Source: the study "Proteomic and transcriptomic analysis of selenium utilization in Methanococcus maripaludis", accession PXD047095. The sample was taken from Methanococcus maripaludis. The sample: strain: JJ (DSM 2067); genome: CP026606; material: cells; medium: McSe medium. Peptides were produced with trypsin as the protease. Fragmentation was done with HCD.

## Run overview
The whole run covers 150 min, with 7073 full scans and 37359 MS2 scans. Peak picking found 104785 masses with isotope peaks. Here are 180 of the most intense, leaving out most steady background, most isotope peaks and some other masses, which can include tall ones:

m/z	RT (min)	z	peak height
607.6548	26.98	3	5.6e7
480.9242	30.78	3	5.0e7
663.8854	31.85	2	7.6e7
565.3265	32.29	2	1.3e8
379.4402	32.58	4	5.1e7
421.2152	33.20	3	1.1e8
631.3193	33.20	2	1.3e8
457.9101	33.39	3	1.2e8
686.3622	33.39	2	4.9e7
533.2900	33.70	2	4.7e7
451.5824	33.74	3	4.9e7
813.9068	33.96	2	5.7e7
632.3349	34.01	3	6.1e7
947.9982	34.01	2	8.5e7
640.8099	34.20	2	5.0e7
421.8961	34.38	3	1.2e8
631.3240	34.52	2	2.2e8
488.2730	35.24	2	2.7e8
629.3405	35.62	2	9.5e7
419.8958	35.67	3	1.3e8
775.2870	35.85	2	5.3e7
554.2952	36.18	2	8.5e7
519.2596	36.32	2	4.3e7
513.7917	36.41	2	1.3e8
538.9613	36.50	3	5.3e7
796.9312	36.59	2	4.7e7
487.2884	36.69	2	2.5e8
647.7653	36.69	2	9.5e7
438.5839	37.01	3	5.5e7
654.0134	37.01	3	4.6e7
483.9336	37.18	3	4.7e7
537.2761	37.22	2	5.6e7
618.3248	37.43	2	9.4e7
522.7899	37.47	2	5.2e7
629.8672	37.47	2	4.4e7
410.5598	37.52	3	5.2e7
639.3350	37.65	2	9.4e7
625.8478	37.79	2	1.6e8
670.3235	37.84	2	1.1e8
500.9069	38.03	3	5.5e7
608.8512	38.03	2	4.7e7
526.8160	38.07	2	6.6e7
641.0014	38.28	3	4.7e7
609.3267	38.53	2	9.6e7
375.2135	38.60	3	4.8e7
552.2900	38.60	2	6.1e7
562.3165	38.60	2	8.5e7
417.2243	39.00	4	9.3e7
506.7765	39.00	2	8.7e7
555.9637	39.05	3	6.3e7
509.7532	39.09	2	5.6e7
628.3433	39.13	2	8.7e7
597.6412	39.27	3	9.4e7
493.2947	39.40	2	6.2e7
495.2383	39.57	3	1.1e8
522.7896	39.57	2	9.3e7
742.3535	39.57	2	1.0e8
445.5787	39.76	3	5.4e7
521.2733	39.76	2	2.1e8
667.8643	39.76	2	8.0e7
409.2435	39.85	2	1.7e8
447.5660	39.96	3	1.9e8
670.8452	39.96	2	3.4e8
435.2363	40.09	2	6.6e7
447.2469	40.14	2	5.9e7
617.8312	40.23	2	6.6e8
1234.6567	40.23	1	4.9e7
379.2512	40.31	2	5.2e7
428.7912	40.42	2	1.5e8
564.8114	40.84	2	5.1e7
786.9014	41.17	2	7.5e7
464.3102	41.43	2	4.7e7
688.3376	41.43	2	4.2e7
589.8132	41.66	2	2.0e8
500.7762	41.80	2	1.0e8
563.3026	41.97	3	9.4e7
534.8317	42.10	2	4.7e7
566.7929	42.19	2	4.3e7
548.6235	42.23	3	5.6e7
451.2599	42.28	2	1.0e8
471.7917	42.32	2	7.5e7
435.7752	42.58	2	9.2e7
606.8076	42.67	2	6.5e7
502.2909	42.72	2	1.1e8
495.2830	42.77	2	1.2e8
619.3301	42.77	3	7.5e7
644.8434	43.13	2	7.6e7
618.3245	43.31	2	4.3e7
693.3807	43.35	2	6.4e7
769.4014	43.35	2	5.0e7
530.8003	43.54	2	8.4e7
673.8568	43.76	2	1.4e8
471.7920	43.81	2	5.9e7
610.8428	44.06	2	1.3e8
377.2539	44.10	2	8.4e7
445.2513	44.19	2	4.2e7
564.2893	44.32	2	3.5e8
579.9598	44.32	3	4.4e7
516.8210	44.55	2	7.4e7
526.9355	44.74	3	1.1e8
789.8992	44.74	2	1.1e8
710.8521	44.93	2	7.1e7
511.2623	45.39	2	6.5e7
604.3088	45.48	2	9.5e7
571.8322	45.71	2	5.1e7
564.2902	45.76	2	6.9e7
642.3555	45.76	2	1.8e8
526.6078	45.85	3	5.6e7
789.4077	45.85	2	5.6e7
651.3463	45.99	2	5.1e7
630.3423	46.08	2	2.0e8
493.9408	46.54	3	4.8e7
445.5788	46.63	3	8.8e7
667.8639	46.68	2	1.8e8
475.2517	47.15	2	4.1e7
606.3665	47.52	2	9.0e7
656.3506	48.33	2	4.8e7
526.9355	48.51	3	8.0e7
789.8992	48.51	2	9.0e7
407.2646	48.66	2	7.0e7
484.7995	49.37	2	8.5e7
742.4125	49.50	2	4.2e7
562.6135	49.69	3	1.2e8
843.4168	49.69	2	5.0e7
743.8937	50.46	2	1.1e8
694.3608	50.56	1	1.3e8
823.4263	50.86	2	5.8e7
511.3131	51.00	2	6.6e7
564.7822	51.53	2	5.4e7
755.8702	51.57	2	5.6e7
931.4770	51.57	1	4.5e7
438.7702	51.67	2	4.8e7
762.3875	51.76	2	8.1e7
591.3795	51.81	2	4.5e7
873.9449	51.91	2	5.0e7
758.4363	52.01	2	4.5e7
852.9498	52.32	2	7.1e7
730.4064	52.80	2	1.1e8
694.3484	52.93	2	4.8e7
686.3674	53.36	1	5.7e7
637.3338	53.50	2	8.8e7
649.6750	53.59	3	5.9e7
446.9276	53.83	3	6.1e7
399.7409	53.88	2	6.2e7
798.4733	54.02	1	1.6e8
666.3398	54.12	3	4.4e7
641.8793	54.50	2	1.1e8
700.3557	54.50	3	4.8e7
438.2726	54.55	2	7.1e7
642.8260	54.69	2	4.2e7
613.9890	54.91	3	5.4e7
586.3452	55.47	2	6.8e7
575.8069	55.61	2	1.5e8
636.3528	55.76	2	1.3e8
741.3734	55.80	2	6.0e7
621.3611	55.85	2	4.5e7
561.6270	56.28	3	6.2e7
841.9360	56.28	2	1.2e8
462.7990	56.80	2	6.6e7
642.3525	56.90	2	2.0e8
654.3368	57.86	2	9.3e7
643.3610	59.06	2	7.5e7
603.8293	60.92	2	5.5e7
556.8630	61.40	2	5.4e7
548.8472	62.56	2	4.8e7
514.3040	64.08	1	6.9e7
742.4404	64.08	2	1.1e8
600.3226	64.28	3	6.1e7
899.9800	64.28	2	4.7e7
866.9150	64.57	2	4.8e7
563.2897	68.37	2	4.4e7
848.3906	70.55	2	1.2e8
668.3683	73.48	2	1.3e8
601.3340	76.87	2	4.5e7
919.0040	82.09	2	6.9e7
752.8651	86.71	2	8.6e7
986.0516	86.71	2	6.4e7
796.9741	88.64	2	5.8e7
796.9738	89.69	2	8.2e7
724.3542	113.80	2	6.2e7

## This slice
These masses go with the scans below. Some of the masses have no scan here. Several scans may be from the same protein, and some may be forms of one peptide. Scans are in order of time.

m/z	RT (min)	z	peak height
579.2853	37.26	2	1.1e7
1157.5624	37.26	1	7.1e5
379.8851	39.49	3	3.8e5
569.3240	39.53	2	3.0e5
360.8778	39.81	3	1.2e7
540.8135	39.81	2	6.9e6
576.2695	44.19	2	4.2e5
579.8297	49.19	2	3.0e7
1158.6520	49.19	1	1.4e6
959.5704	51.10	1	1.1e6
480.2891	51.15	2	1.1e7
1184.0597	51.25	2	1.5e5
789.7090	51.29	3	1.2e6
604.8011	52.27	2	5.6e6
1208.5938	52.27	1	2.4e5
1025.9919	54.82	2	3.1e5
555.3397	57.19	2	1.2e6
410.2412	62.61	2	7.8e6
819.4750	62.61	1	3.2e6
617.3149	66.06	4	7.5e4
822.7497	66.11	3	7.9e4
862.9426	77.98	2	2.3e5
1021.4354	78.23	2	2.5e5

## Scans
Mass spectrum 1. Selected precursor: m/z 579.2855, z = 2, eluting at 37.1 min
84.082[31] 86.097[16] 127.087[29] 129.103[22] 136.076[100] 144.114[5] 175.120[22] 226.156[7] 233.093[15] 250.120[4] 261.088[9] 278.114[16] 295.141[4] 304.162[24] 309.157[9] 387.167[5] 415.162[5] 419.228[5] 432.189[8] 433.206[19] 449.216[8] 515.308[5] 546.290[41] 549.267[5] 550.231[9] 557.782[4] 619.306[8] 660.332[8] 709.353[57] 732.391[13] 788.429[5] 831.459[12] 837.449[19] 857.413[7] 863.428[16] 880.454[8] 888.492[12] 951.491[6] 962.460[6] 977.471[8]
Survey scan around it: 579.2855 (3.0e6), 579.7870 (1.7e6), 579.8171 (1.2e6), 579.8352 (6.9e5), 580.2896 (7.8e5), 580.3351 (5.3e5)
Fragment matches:
175.12 → y1 +R
304.16 → y2 +E
433.21 → y3 +E
546.29 → y4 +L
709.35 → y5 +Y
880.45 → y6 +K[Carbamyl]
278.11 → b2 +YN
449.22 → b3 +K[Carbamyl]
863.43 → y6-NH3
977.47 → y7-NH3
261.09 → b2-NH3
432.19 → b3-NH3
250.12 → a2
86.10 → Imm-L/I
136.08 → Imm-Y
What it could be: {"YNK[Carbamyl]YLEER": 0.90}

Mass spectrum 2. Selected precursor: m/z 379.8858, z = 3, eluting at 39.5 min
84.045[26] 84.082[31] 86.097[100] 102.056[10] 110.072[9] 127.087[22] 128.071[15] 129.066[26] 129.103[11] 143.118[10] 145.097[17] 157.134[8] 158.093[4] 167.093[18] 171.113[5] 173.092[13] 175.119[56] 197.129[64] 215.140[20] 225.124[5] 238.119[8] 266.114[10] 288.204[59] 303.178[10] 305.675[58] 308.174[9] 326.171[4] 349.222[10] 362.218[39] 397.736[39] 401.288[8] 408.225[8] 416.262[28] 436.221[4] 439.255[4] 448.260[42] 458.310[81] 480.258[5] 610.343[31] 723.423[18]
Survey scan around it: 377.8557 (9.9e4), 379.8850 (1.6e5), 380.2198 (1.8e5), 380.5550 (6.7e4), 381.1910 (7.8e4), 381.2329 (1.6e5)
Fragment matches:
175.12 → y1 +R
303.18 → y2 +Q
416.26 → y3 +L
610.34 → y4 +H[Carbamidomethyl]
305.68 → y4^2
723.42 → y5 +I
362.22 → y5^2
397.74 → y6^2 +A
448.26 → y7^2 +T
158.09 → y1-NH3
439.26 → y7-H2O^2
225.12 → b2-H2O
326.17 → b3-H2O
102.06 → a1
215.14 → a2
145.10 → int. TA-CO
173.09 → int. TA
308.17 → int. IH[Carbamidomethyl]
480.26 → int. TAIH[Carbamidomethyl]
84.05 → Imm-E-H2O
86.10 → Imm-L/I
110.07 → Imm-H
What it could be: {"EITAIH[Carbamidomethyl]LQR": 0.90}

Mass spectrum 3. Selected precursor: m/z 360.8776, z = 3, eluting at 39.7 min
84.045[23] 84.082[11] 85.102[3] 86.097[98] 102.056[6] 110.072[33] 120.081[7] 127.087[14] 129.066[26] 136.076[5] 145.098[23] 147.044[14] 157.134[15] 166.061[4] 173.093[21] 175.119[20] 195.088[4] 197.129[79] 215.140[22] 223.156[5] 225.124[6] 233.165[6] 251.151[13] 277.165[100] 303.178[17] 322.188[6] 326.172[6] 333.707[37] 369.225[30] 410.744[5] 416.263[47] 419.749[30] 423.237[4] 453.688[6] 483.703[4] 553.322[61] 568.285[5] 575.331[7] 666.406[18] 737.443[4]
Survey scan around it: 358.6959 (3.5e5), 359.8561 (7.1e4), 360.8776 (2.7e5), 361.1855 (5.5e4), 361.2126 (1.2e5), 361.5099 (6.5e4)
Against scan 2, this peptide measures about 57.02 Da lighter. Recurring here: that scan's y1, y2 and y3. Moved by the same mass, divided by the ion's charge: that scan's y4 to 553.32, y4^2 to 277.17, y5 to 666.41, y5^2 to 333.71, y6^2 to 369.23.
Fragment matches:
175.12 → y1 +R
303.18 → y2 +Q
416.26 → y3 +L
553.32 → y4 +H
277.17 → y4^2
666.41 → y5 +I
333.71 → y5^2
737.44 → y6 +A
369.23 → y6^2
419.75 → y7^2 +T
410.74 → y7-H2O^2
225.12 → b2-H2O
326.17 → b3-H2O
102.06 → a1
215.14 → a2
145.10 → int. TA-CO
173.09 → int. TA
223.16 → int. IH-CO
251.15 → int. IH
322.19 → int. AIH
423.24 → int. TAIH
84.05 → Imm-E-H2O
86.10 → Imm-L/I
110.07 → Imm-H
What it could be: {"EITAIHLQR": 0.99}

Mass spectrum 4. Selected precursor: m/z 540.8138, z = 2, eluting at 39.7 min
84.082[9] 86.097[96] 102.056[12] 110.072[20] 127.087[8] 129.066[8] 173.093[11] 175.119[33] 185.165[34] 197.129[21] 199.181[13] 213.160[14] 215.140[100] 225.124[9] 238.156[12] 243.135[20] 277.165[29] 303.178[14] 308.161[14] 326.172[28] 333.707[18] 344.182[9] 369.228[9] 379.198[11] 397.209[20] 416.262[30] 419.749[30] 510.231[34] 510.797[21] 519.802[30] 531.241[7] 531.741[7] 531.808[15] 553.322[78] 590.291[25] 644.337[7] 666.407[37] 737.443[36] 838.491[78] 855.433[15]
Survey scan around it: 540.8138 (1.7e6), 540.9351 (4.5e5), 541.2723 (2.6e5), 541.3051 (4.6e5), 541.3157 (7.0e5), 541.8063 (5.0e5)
The same neutral mass as scan 3, at another charge and at about the same time. Shared peaks include scan 3's y3, y4, y4^2, y5, y5^2, y6, y6^2 and y7^2.
Fragment matches:
175.12 → y1 +R
303.18 → y2 +Q
416.26 → y3 +L
553.32 → y4 +H
277.17 → y4^2
666.41 → y5 +I
333.71 → y5^2
737.44 → y6 +A
369.23 → y6^2
838.49 → y7 +T
419.75 → y7^2
243.14 → b2 +EI
344.18 → b3 +T
225.12 → b2-H2O
326.17 → b3-H2O
397.21 → b4-H2O
102.06 → a1
215.14 → a2
531.81 → prec-H2O^2
173.09 → int. TA
86.10 → Imm-L/I
110.07 → Imm-H
What it could be: {"EITAIHLQR": 0.99}

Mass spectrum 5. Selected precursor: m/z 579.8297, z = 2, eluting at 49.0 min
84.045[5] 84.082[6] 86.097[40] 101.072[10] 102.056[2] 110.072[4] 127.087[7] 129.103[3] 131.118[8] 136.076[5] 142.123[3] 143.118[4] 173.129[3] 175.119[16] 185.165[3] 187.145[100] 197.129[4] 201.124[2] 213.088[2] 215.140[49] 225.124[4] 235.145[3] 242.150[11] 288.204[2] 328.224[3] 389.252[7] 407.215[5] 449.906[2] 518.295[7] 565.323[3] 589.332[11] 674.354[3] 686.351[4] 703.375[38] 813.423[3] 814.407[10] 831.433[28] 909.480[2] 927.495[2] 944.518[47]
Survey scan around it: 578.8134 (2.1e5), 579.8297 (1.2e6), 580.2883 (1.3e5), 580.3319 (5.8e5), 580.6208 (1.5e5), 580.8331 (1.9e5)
Fragment matches:
175.12 → y1 +R
288.20 → y2 +I
389.25 → y3 +T
518.30 → y4 +E
589.33 → y5 +A
703.38 → y6 +N
831.43 → y7 +Q
944.52 → y8 +L
215.14 → b2 +TI
328.22 → b3 +L
686.35 → y6-NH3
813.42 → y7-H2O
814.41 → y7-NH3
407.22 → y7-H2O^2
927.50 → y8-NH3
197.13 → b2-H2O
187.15 → a2
242.15 → int. LQ
84.05 → Imm-E-H2O
86.10 → Imm-L/I
101.07 → Imm-Q
102.06 → Imm-E
What it could be: {"TILQNAETIR": 0.99}

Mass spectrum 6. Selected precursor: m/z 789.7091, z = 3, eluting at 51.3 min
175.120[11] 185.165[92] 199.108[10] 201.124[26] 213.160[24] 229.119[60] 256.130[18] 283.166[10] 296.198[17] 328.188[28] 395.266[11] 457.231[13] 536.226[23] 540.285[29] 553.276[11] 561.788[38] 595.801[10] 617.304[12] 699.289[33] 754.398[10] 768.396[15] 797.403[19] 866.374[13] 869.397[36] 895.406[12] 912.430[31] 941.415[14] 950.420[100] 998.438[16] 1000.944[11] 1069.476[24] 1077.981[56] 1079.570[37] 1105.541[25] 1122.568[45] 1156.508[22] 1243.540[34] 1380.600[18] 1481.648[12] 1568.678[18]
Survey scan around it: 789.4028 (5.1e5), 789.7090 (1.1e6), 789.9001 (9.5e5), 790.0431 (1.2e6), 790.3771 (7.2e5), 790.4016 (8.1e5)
Fragment matches:
175.12 → y1 +R
536.23 → y4 +SNC[Carbamidomethyl]
699.29 → y5 +Y
869.40 → y7 +GL
998.44 → y8 +E
1069.48 → y9 +A
1156.51 → y10 +S
1243.54 → y11 +S
1380.60 → y12 +H
1481.65 → y13 +T
1568.68 → y14 +S
866.37 → y15^2 +Y
950.42 → y17^2 +PA
1000.94 → y18^2 +T
1077.98 → y20^2 +GP
213.16 → b2 +VI
941.42 → y17-H2O^2
185.17 → a2
199.11 → int. PT
256.13 → int. GPT
What it could be: {"VIGPTPAYSTHSSAEGLYSNC[Carbamidomethyl]R": 0.99}

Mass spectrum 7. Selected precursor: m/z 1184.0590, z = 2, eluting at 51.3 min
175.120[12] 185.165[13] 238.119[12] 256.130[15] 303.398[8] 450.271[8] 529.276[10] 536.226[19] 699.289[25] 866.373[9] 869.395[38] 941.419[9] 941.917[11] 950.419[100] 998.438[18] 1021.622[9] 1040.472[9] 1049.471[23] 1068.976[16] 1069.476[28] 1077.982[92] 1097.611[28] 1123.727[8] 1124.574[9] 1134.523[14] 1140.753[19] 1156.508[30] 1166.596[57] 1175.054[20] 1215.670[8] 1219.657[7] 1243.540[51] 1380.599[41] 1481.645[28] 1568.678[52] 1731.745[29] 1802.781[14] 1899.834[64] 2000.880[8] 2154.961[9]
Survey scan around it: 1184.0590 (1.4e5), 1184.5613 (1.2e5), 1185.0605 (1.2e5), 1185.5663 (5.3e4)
The same neutral mass as scan 6, at another charge and at about the same time. Shared peaks include that scan's y10, y11, y12, y13, y14, y15^2, y17^2 and y20^2.
Fragment matches:
175.12 → y1 +R
536.23 → y4 +SNC[Carbamidomethyl]
699.29 → y5 +Y
869.40 → y7 +GL
998.44 → y8 +E
1069.48 → y9 +A
1156.51 → y10 +S
1243.54 → y11 +S
1380.60 → y12 +H
1481.65 → y13 +T
1568.68 → y14 +S
1731.75 → y15 +Y
866.37 → y15^2
1802.78 → y16 +A
1899.83 → y17 +P
950.42 → y17^2
2000.88 → y18 +T
1049.47 → y19^2 +P
2154.96 → y20 +G
1077.98 → y20^2
1134.52 → y21^2 +I
1124.57 → b11
941.42 → y17-H2O^2
1040.47 → y19-H2O^2
1068.98 → y20-H2O^2
450.27 → b5-H2O
185.17 → a2
1175.05 → prec-H2O^2
238.12 → int. GPT-H2O
256.13 → int. GPT
941.92 → y17-H2O^2 13C
What it could be: {"VIGPTPAYSTHSSAEGLYSNC[Carbamidomethyl]R": 0.99}

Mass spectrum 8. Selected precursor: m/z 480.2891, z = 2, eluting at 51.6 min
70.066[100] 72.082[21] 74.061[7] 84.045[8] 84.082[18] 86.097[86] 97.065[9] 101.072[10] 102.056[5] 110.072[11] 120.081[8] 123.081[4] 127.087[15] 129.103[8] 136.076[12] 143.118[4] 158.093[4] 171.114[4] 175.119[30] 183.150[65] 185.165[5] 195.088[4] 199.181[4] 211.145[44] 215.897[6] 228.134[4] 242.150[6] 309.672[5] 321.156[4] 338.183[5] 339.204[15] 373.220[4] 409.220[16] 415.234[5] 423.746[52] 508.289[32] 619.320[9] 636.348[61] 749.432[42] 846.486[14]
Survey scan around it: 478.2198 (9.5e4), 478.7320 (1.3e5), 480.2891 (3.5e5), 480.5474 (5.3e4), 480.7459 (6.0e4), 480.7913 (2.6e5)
Fragment matches:
175.12 → y1 +R
338.18 → y2 +Y
409.22 → y3 +A
508.29 → y4 +V
636.35 → y5 +Q
749.43 → y6 +L
846.49 → y7 +P
423.75 → y7^2
211.15 → b2 +LP
158.09 → y1-NH3
321.16 → y2-NH3
619.32 → y5-NH3
415.23 → y7-NH3^2
183.15 → a2
143.12 → int. VA-CO
171.11 → int. VA
228.13 → int. QV
242.15 → int. LQ
339.20 → int. PLQ
70.07 → Imm-P
72.08 → Imm-V
84.05 → Imm-Q-NH3
86.10 → Imm-L/I
101.07 → Imm-Q
136.08 → Imm-Y
What it could be: {"LPLQVAYR": 0.99}

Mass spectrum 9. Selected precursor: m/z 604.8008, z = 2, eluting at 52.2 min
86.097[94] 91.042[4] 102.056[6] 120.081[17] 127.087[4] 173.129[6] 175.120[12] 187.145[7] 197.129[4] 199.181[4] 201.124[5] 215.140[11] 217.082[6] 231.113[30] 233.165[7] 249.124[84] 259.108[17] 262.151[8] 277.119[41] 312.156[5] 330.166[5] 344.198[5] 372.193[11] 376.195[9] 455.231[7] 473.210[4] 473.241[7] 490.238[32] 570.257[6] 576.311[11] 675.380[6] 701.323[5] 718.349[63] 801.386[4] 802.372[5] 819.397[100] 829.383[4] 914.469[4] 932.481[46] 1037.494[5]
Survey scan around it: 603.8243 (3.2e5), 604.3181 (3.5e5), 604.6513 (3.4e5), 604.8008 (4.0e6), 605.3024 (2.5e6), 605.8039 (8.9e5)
Fragment matches:
175.12 → y1 +R
262.15 → y2 +S
376.20 → y3 +N
490.24 → y4 +N
718.35 → y6 +DL
819.40 → y7 +T
932.48 → y8 +L
277.12 → b2 +EF
473.21 → y4-NH3
701.32 → y6-NH3
801.39 → y7-H2O
802.37 → y7-NH3
914.47 → y8-H2O
259.11 → b2-H2O
372.19 → b3-H2O
473.24 → b4-H2O
102.06 → a1
249.12 → a2
187.15 → int. LT-CO
197.13 → int. LT-H2O
215.14 → int. LT
217.08 → int. TD
312.16 → int. LTD-H2O
330.17 → int. LTD
86.10 → Imm-L/I
120.08 → Imm-F
What it could be: {"EFLTDLNNSR": 0.99}

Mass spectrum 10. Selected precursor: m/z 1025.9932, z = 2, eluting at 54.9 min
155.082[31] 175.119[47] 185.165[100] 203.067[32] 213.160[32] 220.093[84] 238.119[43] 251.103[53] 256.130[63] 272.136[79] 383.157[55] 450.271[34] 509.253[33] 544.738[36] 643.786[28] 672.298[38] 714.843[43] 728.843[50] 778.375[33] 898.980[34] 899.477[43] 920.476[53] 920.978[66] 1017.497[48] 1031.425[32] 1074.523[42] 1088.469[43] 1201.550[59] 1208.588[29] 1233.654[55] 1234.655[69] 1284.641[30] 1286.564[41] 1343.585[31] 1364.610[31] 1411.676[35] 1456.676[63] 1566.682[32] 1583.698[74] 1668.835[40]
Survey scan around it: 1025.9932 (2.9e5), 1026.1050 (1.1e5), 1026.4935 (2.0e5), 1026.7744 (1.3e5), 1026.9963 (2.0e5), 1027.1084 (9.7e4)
Compared with scan 7, the neutral mass is about 316.13 Da lighter. Moved by the same mass: that scan's y4 to 220.09 (y2 here), y5 to 383.16 (y3 here), y17 to 1583.70 (y15 here).
Fragment matches:
220.09 → y2 +SN
383.16 → y3 +Y
1583.70 → y15
213.16 → b2 +VI
778.38 → b16^2
1668.84 → b17 +L
203.07 → y2-NH3
1566.68 → y15-NH3
450.27 → b5-H2O
185.17 → a2
238.12 → int. GPT-H2O
256.13 → int. GPT
What it could be: {"VIGPTPAYSTHSSAEGLYSN": 0.90}

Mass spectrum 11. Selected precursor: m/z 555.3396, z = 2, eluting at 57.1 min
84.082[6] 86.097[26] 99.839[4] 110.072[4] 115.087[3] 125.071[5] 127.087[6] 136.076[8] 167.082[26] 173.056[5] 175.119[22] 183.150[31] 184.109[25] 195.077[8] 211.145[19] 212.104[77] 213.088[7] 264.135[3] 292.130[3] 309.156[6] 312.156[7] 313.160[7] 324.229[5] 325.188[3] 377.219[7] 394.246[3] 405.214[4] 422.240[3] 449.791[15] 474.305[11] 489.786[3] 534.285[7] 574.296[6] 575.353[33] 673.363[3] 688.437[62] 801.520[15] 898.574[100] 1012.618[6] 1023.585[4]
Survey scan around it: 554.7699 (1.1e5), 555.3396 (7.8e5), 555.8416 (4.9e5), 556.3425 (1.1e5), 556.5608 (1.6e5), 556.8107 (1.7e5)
Fragment matches:
175.12 → y1 +R
474.31 → y4 +TVV
575.35 → y5 +T
688.44 → y6 +L
801.52 → y7 +I
898.57 → y8 +P
449.79 → y8^2
1012.62 → y9 +N
212.10 → b2 +PN
309.16 → b3 +P
422.24 → b4 +I
195.08 → b2-NH3
292.13 → b3-NH3
405.21 → b4-NH3
184.11 → a2
394.25 → a4
183.15 → int. PI-CO
211.15 → int. PI
324.23 → int. PIL
325.19 → int. NPI
86.10 → Imm-L/I
What it could be: {"PNPILTTVVR": 0.99}

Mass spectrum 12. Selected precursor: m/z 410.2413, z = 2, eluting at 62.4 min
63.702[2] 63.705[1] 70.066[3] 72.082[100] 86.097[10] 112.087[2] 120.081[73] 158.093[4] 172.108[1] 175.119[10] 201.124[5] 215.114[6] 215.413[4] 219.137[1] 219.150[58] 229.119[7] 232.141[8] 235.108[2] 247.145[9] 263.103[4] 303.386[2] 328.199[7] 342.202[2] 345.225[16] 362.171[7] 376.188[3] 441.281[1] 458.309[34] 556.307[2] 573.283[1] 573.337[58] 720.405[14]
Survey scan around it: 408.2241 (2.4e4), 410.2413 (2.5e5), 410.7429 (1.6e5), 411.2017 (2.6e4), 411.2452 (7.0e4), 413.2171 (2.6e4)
Fragment matches:
175.12 → y1 +R
232.14 → y2 +G
345.23 → y3 +L
458.31 → y4 +I
573.34 → y5 +D
720.41 → y6 +F
247.15 → b2 +VF
362.17 → b3 +D
158.09 → y1-NH3
215.11 → y2-NH3
328.20 → y3-NH3
441.28 → y4-NH3
556.31 → y5-NH3
219.15 → a2
201.12 → int. DI-CO
229.12 → int. DI
235.11 → int. FD-CO
263.10 → int. FD
342.20 → int. DIL
376.19 → int. FDI
72.08 → Imm-V
86.10 → Imm-L/I
112.09 → Imm-R-NH3
120.08 → Imm-F
What it could be: {"VFDILGR": 0.99}

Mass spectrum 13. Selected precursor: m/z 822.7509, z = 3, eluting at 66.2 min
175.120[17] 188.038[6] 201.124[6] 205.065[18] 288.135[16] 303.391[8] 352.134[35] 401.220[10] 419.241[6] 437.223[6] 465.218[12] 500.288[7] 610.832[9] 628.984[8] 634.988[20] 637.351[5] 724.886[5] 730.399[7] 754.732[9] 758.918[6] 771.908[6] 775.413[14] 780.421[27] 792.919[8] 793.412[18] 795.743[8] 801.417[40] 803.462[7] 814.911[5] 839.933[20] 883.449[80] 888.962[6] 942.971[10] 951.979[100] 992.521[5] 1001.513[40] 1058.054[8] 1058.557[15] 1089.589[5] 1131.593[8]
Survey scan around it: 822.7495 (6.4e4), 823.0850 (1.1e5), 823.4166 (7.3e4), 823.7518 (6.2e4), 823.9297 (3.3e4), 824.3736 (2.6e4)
Fragment matches:
175.12 → y1 +R
419.24 → y3 +PF
610.83 → y10^2
724.89 → y12^2 +VE
775.41 → y13^2 +T
839.93 → y14^2 +E
883.45 → y15^2 +S
951.98 → y16^2 +H
1001.51 → y17^2 +V
1058.05 → y18^2 +L
1131.59 → y19^2 +F
754.73 → y19^3
205.07 → b2 +GM[Oxidation]
352.13 → b3 +F
465.22 → b4 +L
730.40 → y6-NH3
1089.59 → y9-NH3
942.97 → y16-H2O^2
288.14 → b3-CH4SO
401.22 → b4-CH4SO
500.29 → b5-CH4SO
637.35 → b6-CH4SO
437.22 → a4
801.42 → prec-CH4SO^3
201.12 → int. TV
1058.56 → y18^2 13C
What it could be: {"GM[Oxidation]FLVHSETVENPYVATRPFR": 0.99}

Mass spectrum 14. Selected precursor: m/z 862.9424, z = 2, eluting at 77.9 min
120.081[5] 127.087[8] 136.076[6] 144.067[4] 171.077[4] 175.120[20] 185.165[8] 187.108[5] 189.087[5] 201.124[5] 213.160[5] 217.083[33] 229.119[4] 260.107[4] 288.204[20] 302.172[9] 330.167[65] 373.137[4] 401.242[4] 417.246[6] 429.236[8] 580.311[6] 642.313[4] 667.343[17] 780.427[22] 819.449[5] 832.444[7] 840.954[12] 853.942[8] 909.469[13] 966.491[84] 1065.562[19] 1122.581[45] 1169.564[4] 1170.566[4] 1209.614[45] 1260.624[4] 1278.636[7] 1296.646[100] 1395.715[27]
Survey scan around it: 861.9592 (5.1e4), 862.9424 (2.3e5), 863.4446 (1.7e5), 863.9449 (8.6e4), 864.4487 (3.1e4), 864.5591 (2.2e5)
Fragment matches:
175.12 → y1 +R
288.20 → y2 +I
417.25 → y3 +E
580.31 → y4 +Y
667.34 → y5 +S
780.43 → y6 +L
909.47 → y7 +E
966.49 → y8 +G
1065.56 → y9 +V
1122.58 → y10 +G
1209.61 → y11 +S
1296.65 → y12 +S
1395.72 → y13 +V
217.08 → b2 +TD
330.17 → b3 +I
429.24 → b4 +V
1278.64 → y12-H2O
642.31 → b7-H2O
189.09 → a2
302.17 → a3
401.24 → a4
853.94 → prec-H2O^2
185.17 → int. IV-CO
187.11 → int. VS
201.12 → int. LS
213.16 → int. IV
229.12 → int. DI
136.08 → Imm-Y
What it could be: {"TDIVSSGVGELSYEIR": 0.99}

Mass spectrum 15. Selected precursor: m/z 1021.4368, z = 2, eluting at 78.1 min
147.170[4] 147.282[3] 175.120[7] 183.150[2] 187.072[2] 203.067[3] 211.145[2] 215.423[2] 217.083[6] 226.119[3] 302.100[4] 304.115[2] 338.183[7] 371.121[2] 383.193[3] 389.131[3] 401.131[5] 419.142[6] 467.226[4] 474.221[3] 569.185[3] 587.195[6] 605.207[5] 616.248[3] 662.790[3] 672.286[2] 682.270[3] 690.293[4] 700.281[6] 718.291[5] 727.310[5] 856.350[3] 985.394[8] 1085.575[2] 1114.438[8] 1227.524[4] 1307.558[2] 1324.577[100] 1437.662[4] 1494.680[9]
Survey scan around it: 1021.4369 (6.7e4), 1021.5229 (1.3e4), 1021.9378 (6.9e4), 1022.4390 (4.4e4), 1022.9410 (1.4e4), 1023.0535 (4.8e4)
Fragment matches:
175.12 → y1 +R
338.18 → y2 +Y
467.23 → y3 +E
727.31 → y5 +ME
856.35 → y6 +E
985.39 → y7 +E
1114.44 → y8 +E
1227.52 → y9 +L
1324.58 → y10 +P
662.79 → y10^2
1437.66 → y11 +L
1494.68 → y12 +G
217.08 → b2 +TD
304.12 → b3 +S
419.14 → b4 +D
605.21 → b6 +EG
718.29 → b7 +L
1307.56 → y10-NH3
401.13 → b4-H2O
587.20 → b6-H2O
700.28 → b7-H2O
690.29 → a7
183.15 → int. LP-CO
187.07 → int. EG
203.07 → int. DS
211.15 → int. LP
302.10 → int. DEG
389.13 → int. SDEG
What it could be: {"TDSDEGLPLEEEMEEYR": 0.99}

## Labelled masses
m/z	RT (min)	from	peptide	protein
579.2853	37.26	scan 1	YNK[Carbamyl]YLEER	Aspartate/methionine/tyrosine aminotransferase (A0A7J9P335)
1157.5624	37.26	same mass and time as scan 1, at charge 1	YNK[Carbamyl]YLEER	Aspartate/methionine/tyrosine aminotransferase (A0A7J9P335)
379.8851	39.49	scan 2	EITAIH[Carbamidomethyl]LQR	Methyl coenzyme M reductase system subunit A2 (A0A7J9P3Z5)
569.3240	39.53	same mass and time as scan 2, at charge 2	EITAIH[Carbamidomethyl]LQR	Methyl coenzyme M reductase system subunit A2 (A0A7J9P3Z5)
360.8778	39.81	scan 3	EITAIHLQR	Methyl coenzyme M reductase system subunit A2 (A0A7J9P3Z5)
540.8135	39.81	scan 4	EITAIHLQR	Methyl coenzyme M reductase system subunit A2 (A0A7J9P3Z5)
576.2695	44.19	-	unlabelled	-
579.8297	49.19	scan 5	TILQNAETIR	aroB'
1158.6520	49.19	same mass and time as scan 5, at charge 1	TILQNAETIR	aroB'
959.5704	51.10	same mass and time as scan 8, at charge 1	LPLQVAYR	lysS
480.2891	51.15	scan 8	LPLQVAYR	lysS
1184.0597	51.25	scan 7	VIGPTPAYSTHSSAEGLYSNC[Carbamidomethyl]R	Aspartate/methionine/tyrosine aminotransferase (A0A7J9P335)
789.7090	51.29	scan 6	VIGPTPAYSTHSSAEGLYSNC[Carbamidomethyl]R	Aspartate/methionine/tyrosine aminotransferase (A0A7J9P335)
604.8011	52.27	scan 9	EFLTDLNNSR	Aspartate/methionine/tyrosine aminotransferase (A0A7J9P335)
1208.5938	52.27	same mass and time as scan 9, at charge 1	EFLTDLNNSR	Aspartate/methionine/tyrosine aminotransferase (A0A7J9P335)
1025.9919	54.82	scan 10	VIGPTPAYSTHSSAEGLYSN	Aspartate/methionine/tyrosine aminotransferase (A0A7J9P335)
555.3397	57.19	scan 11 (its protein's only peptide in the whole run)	PNPILTTVVR	S-adenosyl-L-methionine-binding protein (A0A2L1C968) (rests on one peptide)
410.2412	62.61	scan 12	VFDILGR	lysS
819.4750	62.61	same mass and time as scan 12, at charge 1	VFDILGR	lysS
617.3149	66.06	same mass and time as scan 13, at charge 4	GM[Oxidation]FLVHSETVENPYVATRPFR	aroB'
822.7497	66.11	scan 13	GM[Oxidation]FLVHSETVENPYVATRPFR	aroB'
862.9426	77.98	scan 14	TDIVSSGVGELSYEIR	Aspartate/methionine/tyrosine aminotransferase (A0A7J9P335)
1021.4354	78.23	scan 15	TDSDEGLPLEEEMEEYR	Methyl coenzyme M reductase system subunit A2 (A0A7J9P3Z5)

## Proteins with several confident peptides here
- Scans 1, 6, 7, 9, 10 and 14: 5 peptides of Aspartate/methionine/tyrosine aminotransferase (HNP85_001108, A0A7J9P335). These scans cover residues 3-18, 80-89, 122-143 and 300-307 of its 434 residues.
- Scans 2, 3, 4 and 15: 2 peptides of Methyl coenzyme M reductase system subunit A2 (HNP93_000097, A0A7J9P3Z5). These scans cover residues 70-78 and 100-116 of its 549 residues.
- Scans 5 and 13: 2 peptides of 3-dehydroquinate synthase (aroB', Q6M1B0). These scans cover residues 223-243 and 310-319 of its 361 residues.
- Scans 8 and 12: 2 peptides of Lysine--tRNA ligase (lysS, P0CW66). These scans cover residues 369-376 and 398-404 of its 533 residues.